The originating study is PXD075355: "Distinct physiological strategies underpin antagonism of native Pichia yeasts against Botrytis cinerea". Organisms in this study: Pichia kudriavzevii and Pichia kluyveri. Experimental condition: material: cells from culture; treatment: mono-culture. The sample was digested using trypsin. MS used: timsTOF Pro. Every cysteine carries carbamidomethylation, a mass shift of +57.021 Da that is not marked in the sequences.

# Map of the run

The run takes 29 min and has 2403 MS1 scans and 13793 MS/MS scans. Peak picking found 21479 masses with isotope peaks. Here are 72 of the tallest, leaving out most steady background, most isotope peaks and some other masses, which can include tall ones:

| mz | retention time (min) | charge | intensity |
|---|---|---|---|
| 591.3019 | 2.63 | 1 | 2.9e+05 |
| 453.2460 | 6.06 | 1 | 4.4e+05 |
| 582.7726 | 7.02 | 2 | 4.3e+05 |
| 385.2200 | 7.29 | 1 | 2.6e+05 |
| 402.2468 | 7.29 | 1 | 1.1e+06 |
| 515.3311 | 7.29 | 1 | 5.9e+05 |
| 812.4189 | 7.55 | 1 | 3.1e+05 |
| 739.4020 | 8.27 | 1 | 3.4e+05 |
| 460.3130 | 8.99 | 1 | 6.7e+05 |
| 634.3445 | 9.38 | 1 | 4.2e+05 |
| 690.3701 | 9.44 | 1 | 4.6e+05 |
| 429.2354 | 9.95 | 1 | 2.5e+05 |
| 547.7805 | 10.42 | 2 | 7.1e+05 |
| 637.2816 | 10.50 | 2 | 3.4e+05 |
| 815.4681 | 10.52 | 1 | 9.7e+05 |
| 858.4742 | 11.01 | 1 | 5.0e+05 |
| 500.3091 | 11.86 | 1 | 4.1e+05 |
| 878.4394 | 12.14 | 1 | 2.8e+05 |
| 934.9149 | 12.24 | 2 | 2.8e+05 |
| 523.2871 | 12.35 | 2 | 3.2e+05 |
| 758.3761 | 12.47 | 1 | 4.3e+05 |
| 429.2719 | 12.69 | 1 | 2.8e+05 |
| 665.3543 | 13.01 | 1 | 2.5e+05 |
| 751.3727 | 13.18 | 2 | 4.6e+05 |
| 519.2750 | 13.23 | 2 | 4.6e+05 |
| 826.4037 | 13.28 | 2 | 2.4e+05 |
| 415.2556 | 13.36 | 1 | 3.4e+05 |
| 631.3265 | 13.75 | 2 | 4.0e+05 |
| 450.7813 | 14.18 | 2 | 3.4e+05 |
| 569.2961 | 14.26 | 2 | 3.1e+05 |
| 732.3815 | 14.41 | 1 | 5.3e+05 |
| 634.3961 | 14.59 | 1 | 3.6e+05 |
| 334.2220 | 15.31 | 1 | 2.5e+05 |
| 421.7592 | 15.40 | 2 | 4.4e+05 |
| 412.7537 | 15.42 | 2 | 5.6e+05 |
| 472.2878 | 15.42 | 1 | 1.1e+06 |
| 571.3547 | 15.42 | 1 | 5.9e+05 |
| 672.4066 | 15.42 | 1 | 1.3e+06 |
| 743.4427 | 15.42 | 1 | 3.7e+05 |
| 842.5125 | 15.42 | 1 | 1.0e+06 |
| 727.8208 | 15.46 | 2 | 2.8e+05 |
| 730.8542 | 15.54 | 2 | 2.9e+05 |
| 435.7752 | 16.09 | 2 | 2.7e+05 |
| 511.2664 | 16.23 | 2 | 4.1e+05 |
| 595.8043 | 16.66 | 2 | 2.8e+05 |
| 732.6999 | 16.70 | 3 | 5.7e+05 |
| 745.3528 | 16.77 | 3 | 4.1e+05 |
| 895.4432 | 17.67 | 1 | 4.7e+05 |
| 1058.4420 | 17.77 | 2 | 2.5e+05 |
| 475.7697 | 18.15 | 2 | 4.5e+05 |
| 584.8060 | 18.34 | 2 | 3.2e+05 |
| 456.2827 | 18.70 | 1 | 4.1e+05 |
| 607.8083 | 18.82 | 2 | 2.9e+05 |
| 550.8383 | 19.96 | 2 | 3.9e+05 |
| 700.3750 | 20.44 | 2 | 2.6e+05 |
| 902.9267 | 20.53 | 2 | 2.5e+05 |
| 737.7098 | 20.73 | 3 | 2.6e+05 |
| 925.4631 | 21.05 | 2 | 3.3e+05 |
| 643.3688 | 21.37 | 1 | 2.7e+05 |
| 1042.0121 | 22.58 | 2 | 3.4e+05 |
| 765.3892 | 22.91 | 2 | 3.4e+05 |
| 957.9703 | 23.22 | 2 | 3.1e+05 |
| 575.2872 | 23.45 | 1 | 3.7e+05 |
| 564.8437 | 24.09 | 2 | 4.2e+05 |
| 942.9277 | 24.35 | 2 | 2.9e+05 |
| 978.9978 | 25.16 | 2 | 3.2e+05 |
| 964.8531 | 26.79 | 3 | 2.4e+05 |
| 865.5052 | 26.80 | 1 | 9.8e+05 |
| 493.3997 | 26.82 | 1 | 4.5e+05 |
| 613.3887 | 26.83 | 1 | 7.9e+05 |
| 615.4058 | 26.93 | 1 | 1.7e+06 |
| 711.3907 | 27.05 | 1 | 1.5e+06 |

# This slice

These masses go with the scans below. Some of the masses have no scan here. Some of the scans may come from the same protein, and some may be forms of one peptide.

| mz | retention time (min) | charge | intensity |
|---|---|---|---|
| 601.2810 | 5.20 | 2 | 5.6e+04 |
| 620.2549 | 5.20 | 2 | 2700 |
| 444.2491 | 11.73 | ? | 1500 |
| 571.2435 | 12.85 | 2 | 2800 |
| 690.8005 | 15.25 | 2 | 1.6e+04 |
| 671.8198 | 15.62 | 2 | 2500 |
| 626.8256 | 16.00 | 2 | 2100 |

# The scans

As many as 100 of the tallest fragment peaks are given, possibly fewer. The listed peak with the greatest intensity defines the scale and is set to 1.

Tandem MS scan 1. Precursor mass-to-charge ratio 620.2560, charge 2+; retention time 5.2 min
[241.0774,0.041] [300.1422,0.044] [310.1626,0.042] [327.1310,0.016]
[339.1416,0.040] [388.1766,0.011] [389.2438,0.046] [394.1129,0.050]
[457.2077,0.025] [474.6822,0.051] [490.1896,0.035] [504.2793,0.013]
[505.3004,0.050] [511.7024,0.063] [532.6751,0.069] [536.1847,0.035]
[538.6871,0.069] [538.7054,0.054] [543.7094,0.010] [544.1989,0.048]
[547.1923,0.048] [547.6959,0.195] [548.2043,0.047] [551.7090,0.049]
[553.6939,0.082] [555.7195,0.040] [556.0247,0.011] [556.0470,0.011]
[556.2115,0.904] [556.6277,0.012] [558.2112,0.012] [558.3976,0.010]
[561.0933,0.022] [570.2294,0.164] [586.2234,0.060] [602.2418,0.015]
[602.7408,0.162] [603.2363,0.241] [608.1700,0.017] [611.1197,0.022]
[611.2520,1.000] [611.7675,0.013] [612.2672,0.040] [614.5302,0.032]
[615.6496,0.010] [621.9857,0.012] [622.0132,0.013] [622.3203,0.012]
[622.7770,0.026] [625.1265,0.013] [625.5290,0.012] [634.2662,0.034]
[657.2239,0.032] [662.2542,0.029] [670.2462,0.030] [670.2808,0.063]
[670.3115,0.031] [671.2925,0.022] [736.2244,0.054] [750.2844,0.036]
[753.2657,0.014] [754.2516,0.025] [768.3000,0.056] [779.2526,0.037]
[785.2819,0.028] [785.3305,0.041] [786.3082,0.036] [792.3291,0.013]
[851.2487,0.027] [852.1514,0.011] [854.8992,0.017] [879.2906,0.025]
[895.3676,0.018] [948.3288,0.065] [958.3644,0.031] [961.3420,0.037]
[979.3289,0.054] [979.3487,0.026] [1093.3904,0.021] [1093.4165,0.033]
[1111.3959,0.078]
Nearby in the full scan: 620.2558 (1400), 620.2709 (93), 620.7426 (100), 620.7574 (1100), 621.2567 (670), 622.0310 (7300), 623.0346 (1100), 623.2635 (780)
Matched peaks: y(3) 389.2438 | y(4) 504.2793 | y(6) 785.3305 | b(2) 327.1310 | b(4) 608.1700 | b(5) 736.2244 | b(6) 851.2487 | b(7) 979.3487 | b(7)++ 490.1896 | b(8) 1093.3904 | b(8)++ 547.1923 | y(6)-NH3 768.3000 | y(7)-H2O 895.3676 | b(7)-H2O 961.3420 | b(8)-NH3++ 538.6871 | p-H2O++ 611.2520
Rank 1: YYQDQDKNK with a potassium ion in place of a proton (+37.956 Da) (unlocalised), toss-up, 40%
From: 1,3-beta-glucanosyltransferase (C5L36_0B08490, A0A2U9R2R3), if the peptide is right

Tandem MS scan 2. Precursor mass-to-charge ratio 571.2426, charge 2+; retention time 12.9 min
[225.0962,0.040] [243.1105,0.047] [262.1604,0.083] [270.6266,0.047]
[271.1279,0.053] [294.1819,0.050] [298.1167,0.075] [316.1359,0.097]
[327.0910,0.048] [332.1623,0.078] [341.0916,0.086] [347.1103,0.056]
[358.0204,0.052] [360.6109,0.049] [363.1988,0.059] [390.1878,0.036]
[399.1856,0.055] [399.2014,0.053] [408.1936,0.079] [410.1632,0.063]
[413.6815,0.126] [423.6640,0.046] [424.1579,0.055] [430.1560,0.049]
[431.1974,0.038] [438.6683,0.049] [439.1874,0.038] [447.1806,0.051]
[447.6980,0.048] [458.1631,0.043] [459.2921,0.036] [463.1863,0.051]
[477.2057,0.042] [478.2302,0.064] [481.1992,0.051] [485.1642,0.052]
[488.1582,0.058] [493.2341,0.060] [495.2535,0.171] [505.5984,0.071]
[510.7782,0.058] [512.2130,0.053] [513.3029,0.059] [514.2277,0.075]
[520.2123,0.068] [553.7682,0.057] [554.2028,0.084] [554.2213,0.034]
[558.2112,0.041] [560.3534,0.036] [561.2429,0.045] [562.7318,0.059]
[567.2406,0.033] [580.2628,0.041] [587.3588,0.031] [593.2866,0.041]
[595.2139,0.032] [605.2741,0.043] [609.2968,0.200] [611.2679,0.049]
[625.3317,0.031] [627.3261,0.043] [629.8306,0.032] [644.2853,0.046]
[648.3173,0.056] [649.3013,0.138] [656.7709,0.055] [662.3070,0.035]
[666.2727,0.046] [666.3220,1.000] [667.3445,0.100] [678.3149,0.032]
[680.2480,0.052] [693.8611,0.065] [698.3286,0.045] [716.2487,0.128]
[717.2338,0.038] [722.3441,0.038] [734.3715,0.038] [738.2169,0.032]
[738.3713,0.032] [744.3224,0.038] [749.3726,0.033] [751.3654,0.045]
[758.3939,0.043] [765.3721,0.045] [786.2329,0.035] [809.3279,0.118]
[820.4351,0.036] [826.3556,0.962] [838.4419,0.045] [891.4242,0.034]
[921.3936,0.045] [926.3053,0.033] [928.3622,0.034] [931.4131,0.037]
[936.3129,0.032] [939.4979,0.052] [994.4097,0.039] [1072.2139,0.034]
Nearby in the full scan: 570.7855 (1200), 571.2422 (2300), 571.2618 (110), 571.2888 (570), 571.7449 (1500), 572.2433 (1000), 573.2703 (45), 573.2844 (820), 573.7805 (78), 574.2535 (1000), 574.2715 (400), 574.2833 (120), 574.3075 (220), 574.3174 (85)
Matched peaks: y(2) 294.1819 | y(4) 495.2535 | y(5) 609.2968 | y(6) 666.3220 | y(7) 826.3556 | y(7)++ 413.6815 | y(4)-NH3 478.2302 | y(6)-H2O 648.3173 | y(6)-NH3 649.3013 | y(7)-NH3 809.3279 | y(8)-H2O 994.4097 | b(2)-H2O 298.1167 | b(6)-H2O 716.2487 | b(6)-NH3 717.2338 | p-NH3++ 562.7318
Rank 1: EWCGNSNFK, near certain, 99%
From: 1,3-beta-glucanosyltransferase (C5L36_0B08490, A0A2U9R2R3)

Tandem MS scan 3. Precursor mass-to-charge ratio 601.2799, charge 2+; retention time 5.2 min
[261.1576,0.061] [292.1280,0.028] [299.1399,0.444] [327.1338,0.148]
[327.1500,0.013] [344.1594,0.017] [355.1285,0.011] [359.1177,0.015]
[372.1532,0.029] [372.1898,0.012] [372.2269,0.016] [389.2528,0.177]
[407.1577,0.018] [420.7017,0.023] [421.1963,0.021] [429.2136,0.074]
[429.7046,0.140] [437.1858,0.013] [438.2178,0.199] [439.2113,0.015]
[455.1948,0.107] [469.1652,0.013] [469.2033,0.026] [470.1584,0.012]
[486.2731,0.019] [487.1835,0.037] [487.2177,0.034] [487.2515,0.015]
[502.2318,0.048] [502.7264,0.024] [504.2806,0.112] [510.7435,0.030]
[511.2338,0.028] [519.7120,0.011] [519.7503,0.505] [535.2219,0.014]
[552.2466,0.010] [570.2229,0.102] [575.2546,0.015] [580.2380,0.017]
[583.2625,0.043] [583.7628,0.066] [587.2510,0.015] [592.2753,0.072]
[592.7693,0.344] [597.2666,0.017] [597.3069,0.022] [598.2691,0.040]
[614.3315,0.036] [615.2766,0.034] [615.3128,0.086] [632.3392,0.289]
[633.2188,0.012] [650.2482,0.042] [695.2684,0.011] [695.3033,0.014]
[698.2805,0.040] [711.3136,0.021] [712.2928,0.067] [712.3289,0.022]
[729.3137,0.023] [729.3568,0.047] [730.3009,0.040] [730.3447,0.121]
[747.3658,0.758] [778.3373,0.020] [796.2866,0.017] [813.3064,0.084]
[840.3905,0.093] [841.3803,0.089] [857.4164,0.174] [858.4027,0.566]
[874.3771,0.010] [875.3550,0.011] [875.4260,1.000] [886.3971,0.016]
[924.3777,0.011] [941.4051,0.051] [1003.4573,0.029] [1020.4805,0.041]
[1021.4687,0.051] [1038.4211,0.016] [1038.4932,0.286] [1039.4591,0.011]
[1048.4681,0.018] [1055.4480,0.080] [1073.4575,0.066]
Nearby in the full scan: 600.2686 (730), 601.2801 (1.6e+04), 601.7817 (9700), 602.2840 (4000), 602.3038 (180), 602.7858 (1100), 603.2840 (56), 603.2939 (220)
Matched peaks: y(2) 261.1576 | y(3) 389.2528 | y(4) 504.2806 | y(5) 632.3392 | y(6) 747.3658 | y(7) 875.4260 | y(7)++ 438.2178 | y(8) 1038.4932 | y(8)++ 519.7503 | b(2) 327.1338 | b(3) 455.1948 | b(4) 570.2229 | b(5) 698.2805 | b(6) 813.3064 | b(7) 941.4051 | b(8) 1055.4480 | y(3)-NH3 372.2269 | y(4)-H2O 486.2731 | y(4)-NH3 487.2515 | y(5)-H2O 614.3315 | y(5)-NH3 615.3128 | y(6)-H2O 729.3568 | y(6)-NH3 730.3447 | y(7)-H2O 857.4164 | y(7)-NH3 858.4027 | y(7)-H2O++ 429.2136 | y(7)-NH3++ 429.7046 | y(8)-H2O 1020.4805 | y(8)-NH3 1021.4687 | y(8)-H2O++ 510.7435 | y(8)-NH3++ 511.2338 | b(3)-H2O 437.1858 | b(6)-NH3 796.2866 | b(7)-NH3 924.3777 | b(8)-NH3 1038.4211 | b(8)-NH3++ 519.7120 | a(2) 299.1399 | p-H2O++ 592.2753 | p-NH3++ 592.7693 | internal YQ 292.1280 | internal QDQ 372.1532 | internal QDK 372.1898 | internal YQD 407.1577 | internal QDQD 487.1835 | internal DQDK 487.2177
Rank 1: YYQDQDKNK, near certain, 99%
From: 1,3-beta-glucanosyltransferase (C5L36_0B08490, A0A2U9R2R3)

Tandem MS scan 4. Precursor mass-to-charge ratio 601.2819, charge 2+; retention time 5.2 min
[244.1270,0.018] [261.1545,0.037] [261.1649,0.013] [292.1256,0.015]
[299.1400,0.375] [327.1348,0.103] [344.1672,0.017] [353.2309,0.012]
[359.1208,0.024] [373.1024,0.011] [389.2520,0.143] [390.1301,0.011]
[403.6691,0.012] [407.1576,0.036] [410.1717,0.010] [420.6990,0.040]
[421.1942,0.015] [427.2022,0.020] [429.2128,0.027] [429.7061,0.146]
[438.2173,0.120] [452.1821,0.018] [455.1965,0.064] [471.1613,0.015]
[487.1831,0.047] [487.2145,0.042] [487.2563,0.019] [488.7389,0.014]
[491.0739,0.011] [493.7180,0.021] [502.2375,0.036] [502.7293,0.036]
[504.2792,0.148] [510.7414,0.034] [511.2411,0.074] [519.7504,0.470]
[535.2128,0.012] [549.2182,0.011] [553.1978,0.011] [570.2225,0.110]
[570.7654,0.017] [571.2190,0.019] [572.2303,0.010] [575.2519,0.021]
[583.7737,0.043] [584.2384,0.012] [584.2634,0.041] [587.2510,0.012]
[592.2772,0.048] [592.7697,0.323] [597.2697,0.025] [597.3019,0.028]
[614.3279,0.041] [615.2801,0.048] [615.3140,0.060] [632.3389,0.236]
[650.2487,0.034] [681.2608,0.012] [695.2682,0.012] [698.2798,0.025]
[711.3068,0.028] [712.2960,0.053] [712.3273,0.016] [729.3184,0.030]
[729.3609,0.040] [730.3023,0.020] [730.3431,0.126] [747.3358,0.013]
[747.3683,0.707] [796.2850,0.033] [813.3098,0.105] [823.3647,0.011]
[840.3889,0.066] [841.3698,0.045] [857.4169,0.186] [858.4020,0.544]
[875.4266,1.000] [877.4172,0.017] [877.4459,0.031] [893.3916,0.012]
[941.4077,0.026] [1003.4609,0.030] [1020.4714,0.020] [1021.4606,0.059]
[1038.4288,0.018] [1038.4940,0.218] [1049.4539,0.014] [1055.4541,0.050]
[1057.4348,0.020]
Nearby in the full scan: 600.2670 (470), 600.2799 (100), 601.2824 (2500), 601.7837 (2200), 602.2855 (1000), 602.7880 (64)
The same precursor as scan 3 and at about the same time. Shared peaks include that scan's y(3), y(4), y(5), y(6), y(7), y(7)++, y(8) and y(8)++.
Matched peaks: y(2) 261.1545 | y(3) 389.2520 | y(4) 504.2792 | y(5) 632.3389 | y(6) 747.3683 | y(7) 875.4266 | y(7)++ 438.2173 | y(8) 1038.4940 | y(8)++ 519.7504 | b(2) 327.1348 | b(3) 455.1965 | b(4) 570.2225 | b(5) 698.2798 | b(6) 813.3098 | b(7) 941.4077 | b(8) 1055.4541 | y(2)-NH3 244.1270 | y(4)-NH3 487.2563 | y(5)-H2O 614.3279 | y(5)-NH3 615.3140 | y(6)-H2O 729.3609 | y(6)-NH3 730.3431 | y(7)-H2O 857.4169 | y(7)-NH3 858.4020 | y(7)-H2O++ 429.2128 | y(7)-NH3++ 429.7061 | y(8)-H2O 1020.4714 | y(8)-NH3 1021.4606 | y(8)-H2O++ 510.7414 | y(8)-NH3++ 511.2411 | b(4)-NH3 553.1978 | b(5)-NH3 681.2608 | b(6)-NH3 796.2850 | b(8)-NH3 1038.4288 | a(2) 299.1400 | a(3) 427.2022 | p-H2O++ 592.2772 | p-NH3++ 592.7697 | internal DQD 359.1208 | internal YQD 407.1576 | internal QDQD 487.1831 | internal DQDK 487.2145
Rank 1: YYQDQDKNK, near certain, 99%
From: 1,3-beta-glucanosyltransferase (C5L36_0B08490, A0A2U9R2R3)

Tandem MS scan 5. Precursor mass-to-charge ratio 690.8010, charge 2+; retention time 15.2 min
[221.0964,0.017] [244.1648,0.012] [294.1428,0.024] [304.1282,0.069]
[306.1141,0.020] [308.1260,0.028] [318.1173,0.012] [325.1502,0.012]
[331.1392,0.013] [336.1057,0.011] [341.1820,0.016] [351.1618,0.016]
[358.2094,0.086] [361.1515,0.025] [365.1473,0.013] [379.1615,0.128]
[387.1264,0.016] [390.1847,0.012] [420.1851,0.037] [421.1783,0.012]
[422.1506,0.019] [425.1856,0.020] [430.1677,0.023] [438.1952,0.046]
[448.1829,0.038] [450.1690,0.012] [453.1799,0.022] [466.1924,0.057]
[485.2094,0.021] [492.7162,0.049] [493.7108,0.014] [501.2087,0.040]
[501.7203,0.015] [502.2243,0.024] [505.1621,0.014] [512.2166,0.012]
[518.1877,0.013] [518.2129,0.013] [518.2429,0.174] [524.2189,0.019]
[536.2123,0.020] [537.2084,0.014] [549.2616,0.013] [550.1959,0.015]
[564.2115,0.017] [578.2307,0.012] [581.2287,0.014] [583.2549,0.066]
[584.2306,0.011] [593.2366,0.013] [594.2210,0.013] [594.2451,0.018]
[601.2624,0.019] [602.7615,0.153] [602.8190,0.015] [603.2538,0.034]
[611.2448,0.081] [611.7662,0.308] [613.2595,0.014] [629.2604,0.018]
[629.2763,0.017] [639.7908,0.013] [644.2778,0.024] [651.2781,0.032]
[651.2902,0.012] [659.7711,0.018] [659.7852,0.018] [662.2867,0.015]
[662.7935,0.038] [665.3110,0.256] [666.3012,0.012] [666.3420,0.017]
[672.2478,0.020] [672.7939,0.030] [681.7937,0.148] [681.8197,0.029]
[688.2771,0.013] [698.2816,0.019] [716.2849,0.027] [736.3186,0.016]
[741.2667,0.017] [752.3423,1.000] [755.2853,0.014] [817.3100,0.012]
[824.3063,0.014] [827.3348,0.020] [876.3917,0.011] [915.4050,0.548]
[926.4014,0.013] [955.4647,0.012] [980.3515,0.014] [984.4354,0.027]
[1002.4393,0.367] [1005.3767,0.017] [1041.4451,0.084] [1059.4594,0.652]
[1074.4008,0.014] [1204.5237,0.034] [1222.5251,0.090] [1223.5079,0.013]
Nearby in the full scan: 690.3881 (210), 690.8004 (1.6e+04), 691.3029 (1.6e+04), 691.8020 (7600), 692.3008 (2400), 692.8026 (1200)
Matched peaks: y(2) 244.1648 | y(3) 358.2094 | y(4) 518.2429 | y(5) 665.3110 | y(6) 752.3423 | y(7) 915.4050 | y(8) 1002.4393 | y(8)++ 501.7203 | y(9) 1059.4594 | y(10) 1222.5251 | y(10)++ 611.7662 | y(11)++ 662.2867 | b(4) 379.1615 | b(5) 466.1924 | b(6) 629.2604 | b(7) 716.2849 | y(3)-NH3 341.1820 | y(4)-NH3 501.2087 | y(8)-H2O 984.4354 | y(8)-H2O++ 492.7162 | y(9)-H2O 1041.4451 | y(10)-H2O 1204.5237 | y(10)-H2O++ 602.7615 | y(10)-NH3++ 603.2538 | b(3)-H2O 304.1282 | b(4)-H2O 361.1515 | b(5)-H2O 448.1829 | b(6)-H2O 611.2448 | b(7)-H2O 698.2816 | b(9)-H2O 1005.3767 | a(3) 294.1428 | a(6) 601.2624 | p-H2O++ 681.7937 | internal YGS 308.1260 | internal FCN 422.1506
Rank 1: GTYGSYSFCNPK, near certain, 99%
From: 1,3-beta-glucanosyltransferase (C5L36_0B08490, A0A2U9R2R3)

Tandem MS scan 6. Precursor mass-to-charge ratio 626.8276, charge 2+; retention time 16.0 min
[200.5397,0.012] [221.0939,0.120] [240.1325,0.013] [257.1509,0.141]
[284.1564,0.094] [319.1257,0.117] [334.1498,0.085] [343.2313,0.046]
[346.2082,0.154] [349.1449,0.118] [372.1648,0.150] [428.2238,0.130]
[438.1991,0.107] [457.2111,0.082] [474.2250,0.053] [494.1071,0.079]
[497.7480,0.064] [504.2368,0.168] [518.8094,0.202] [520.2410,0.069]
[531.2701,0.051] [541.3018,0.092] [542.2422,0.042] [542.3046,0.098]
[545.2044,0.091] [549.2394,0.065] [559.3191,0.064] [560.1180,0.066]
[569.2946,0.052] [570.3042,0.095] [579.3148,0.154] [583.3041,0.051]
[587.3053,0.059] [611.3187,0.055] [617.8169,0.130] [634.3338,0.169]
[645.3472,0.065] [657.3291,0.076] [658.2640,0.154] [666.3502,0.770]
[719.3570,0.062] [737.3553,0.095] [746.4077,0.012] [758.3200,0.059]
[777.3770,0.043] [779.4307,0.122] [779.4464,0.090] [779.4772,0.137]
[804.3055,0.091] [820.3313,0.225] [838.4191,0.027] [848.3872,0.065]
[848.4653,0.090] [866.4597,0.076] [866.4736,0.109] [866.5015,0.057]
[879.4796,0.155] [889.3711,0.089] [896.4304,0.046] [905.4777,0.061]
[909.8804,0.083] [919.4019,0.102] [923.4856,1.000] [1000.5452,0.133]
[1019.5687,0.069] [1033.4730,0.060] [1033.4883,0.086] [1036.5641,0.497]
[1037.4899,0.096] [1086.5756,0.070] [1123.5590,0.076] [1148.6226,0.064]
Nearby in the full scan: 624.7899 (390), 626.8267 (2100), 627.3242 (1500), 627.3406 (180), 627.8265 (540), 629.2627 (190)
Matched peaks: y(5) 579.3148 | y(6) 666.3502 | y(7) 779.4307 | y(8) 866.4597 | y(9) 923.4856 | y(10) 1036.5641 | y(11)++ 583.3041 | b(5) 474.2250 | b(6) 587.3053 | y(8)-H2O 848.4653 | y(9)-H2O 905.4777 | b(6)-H2O 569.2946 | p-H2O++ 617.8169
Rank 1: SELGSISPTYAK, near certain, 99%
From: 1,3-beta-glucanosyltransferase (C5L36_0B08490, A0A2U9R2R3)

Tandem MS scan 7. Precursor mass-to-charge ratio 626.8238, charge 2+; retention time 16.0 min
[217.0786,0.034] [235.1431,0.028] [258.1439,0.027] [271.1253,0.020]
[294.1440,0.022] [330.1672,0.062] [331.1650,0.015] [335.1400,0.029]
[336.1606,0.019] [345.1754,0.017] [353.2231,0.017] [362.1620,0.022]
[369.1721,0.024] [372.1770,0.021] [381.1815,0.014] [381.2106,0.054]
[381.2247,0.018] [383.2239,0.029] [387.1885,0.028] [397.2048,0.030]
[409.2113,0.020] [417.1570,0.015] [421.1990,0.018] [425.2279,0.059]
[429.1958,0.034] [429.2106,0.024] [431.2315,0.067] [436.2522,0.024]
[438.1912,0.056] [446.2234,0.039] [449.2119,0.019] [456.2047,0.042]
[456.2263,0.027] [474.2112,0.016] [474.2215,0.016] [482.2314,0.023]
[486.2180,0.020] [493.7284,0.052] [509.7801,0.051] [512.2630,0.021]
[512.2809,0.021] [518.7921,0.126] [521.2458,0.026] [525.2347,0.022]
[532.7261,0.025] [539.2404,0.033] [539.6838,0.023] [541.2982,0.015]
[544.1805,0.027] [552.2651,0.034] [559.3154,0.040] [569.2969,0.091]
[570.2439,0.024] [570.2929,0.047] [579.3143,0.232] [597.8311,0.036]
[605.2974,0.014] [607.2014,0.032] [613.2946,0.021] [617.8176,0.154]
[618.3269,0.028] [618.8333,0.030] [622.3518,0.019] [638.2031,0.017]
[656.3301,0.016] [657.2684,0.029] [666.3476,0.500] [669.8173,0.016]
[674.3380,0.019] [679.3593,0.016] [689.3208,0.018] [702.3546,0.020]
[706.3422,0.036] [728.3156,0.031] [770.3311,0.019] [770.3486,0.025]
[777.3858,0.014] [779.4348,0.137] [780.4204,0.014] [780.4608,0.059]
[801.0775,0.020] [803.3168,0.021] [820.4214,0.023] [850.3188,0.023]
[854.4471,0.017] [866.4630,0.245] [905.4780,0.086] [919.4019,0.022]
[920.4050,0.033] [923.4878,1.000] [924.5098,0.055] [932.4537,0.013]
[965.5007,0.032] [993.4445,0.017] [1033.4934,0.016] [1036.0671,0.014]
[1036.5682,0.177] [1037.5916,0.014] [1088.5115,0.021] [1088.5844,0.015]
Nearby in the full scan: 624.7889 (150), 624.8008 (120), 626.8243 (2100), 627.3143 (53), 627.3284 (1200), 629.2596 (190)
The same precursor as scan 6 and at about the same time. Recurring here: that scan's b(5), y(5), y(6), y(7), y(8), y(9) and y(10).
Matched peaks: y(3) 381.2106 | y(5) 579.3143 | y(6) 666.3476 | y(7) 779.4348 | y(8) 866.4630 | y(9) 923.4878 | y(10) 1036.5682 | y(10)++ 518.7921 | b(3) 330.1672 | b(4) 387.1885 | b(5) 474.2215 | b(7) 674.3380 | y(8)-NH3++ 425.2279 | y(9)-H2O 905.4780 | y(10)-H2O++ 509.7801 | b(5)-H2O 456.2047 | b(6)-H2O 569.2969 | b(7)-H2O 656.3301 | a(5) 446.2234 | p-H2O++ 617.8176 | internal LGS 258.1439 | internal GSIS 345.1754
Rank 1: SELGSISPTYAK, near certain, 99%
From: 1,3-beta-glucanosyltransferase (C5L36_0B08490, A0A2U9R2R3)

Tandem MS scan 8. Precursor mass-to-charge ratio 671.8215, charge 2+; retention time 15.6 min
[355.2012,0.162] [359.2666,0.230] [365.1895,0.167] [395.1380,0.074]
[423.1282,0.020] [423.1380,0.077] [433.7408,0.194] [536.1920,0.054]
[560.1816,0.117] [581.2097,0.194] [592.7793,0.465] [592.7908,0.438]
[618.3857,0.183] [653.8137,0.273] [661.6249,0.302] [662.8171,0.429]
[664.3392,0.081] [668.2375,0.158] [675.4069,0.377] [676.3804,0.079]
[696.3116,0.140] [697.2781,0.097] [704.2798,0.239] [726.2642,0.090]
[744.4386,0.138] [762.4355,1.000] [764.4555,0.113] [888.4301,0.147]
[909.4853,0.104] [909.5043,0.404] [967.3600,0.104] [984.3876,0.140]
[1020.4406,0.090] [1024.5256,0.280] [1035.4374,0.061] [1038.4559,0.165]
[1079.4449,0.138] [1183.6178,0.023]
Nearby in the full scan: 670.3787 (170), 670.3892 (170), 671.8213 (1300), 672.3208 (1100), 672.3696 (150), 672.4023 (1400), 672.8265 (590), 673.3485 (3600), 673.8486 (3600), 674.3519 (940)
Matched peaks: y(3) 359.2666 | y(6) 618.3857 | y(7) 675.4069 | y(8) 762.4355 | y(9) 909.5043 | y(10) 1024.5256 | y(11)++ 592.7793 | b(5) 581.2097 | b(6) 668.2375 | b(10) 984.3876 | y(8)-H2O 744.4386 | b(11)-H2O 1079.4449 | p-H2O++ 662.8171 | internal CDF 423.1380
Rank 1: SACDFSGSATIVK, near certain, 99%
From: 1,3-beta-glucanosyltransferase (C5L36_0B08490, A0A2U9R2R3)

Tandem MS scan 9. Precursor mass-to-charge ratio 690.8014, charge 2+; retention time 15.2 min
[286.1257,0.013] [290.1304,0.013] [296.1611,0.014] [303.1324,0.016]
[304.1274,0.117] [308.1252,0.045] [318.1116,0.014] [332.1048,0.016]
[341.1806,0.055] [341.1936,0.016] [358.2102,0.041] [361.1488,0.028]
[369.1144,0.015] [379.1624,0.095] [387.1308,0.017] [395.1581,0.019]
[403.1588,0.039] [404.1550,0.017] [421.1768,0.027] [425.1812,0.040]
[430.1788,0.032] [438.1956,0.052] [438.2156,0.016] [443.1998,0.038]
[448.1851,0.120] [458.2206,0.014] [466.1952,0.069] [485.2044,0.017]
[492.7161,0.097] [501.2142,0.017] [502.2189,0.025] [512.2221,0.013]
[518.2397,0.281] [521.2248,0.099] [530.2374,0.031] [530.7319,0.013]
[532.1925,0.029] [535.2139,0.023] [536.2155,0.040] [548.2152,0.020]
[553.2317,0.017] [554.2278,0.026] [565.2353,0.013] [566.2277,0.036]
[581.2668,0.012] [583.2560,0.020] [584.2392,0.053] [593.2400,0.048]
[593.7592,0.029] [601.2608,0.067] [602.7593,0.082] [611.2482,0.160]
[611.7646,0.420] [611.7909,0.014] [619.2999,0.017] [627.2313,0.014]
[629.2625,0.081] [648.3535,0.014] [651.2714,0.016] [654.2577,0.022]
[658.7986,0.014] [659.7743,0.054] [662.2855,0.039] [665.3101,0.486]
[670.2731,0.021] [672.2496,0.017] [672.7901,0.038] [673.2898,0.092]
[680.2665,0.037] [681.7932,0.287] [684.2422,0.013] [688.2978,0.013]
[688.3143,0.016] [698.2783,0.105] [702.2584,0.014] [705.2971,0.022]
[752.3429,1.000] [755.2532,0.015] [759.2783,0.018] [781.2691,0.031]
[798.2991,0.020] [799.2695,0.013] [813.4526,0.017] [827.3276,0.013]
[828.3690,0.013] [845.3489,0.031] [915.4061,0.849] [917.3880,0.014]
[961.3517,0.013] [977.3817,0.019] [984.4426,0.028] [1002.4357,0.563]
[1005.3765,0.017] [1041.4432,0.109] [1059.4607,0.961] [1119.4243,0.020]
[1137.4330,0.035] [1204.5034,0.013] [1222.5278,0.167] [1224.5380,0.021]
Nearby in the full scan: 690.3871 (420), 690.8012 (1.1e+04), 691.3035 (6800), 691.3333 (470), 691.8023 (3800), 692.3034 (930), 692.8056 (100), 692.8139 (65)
The same precursor as scan 5 and at about the same time. Shared peaks include scan 5's y(5), y(6), y(7), y(8), y(9), y(10), y(10)++ and y(11)++.
Matched peaks: y(3) 358.2102 | y(4) 518.2397 | y(5) 665.3101 | y(6) 752.3429 | y(7) 915.4061 | y(8) 1002.4357 | y(9) 1059.4607 | y(9)++ 530.2374 | y(10) 1222.5278 | y(10)++ 611.7646 | y(11)++ 662.2855 | b(4) 379.1624 | b(5) 466.1952 | b(6) 629.2625 | b(10) 1137.4330 | y(3)-NH3 341.1806 | y(4)-NH3 501.2142 | y(8)-H2O++ 492.7161 | y(9)-H2O 1041.4432 | y(9)-H2O++ 521.2248 | y(10)-H2O 1204.5034 | y(10)-H2O++ 602.7593 | b(3)-H2O 304.1274 | b(4)-H2O 361.1488 | b(5)-H2O 448.1851 | b(6)-H2O 611.2482 | b(7)-H2O 698.2783 | b(8)-H2O 845.3489 | b(9)-H2O 1005.3765 | b(10)-H2O 1119.4243 | a(6) 601.2608 | p-H2O++ 681.7932 | internal YGS 308.1252 | internal GSYS 395.1581 | internal SYSF 485.2044
Rank 1: GTYGSYSFCNPK, near certain, 99%
From: 1,3-beta-glucanosyltransferase (C5L36_0B08490, A0A2U9R2R3)

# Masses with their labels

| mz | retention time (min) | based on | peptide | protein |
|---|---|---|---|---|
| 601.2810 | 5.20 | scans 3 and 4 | YYQDQDKNK | 1,3-beta-glucanosyltransferase (A0A2U9R2R3) |
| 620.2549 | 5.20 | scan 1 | YYQDQDKNK with a potassium ion in place of a proton (+37.956 Da) (unlocalised) (only a guess) | 1,3-beta-glucanosyltransferase (A0A2U9R2R3), if the peptide is right |
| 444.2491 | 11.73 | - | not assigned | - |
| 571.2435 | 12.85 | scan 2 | EWCGNSNFK | 1,3-beta-glucanosyltransferase (A0A2U9R2R3) |
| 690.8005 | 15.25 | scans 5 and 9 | GTYGSYSFCNPK | 1,3-beta-glucanosyltransferase (A0A2U9R2R3) |
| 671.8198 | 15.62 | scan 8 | SACDFSGSATIVK | 1,3-beta-glucanosyltransferase (A0A2U9R2R3) |
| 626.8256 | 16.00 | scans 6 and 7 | SELGSISPTYAK | 1,3-beta-glucanosyltransferase (A0A2U9R2R3) |

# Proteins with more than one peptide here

- Scans 2, 3, 4, 5, 6, 7, 8 and 9: 5 peptides of 1,3-beta-glucanosyltransferase (C5L36_0B08490, A0A2U9R2R3). These scans cover residues 329-337, 421-432, 510-521 and 531-552 of its 639 residues. Scan 1 may belong here too.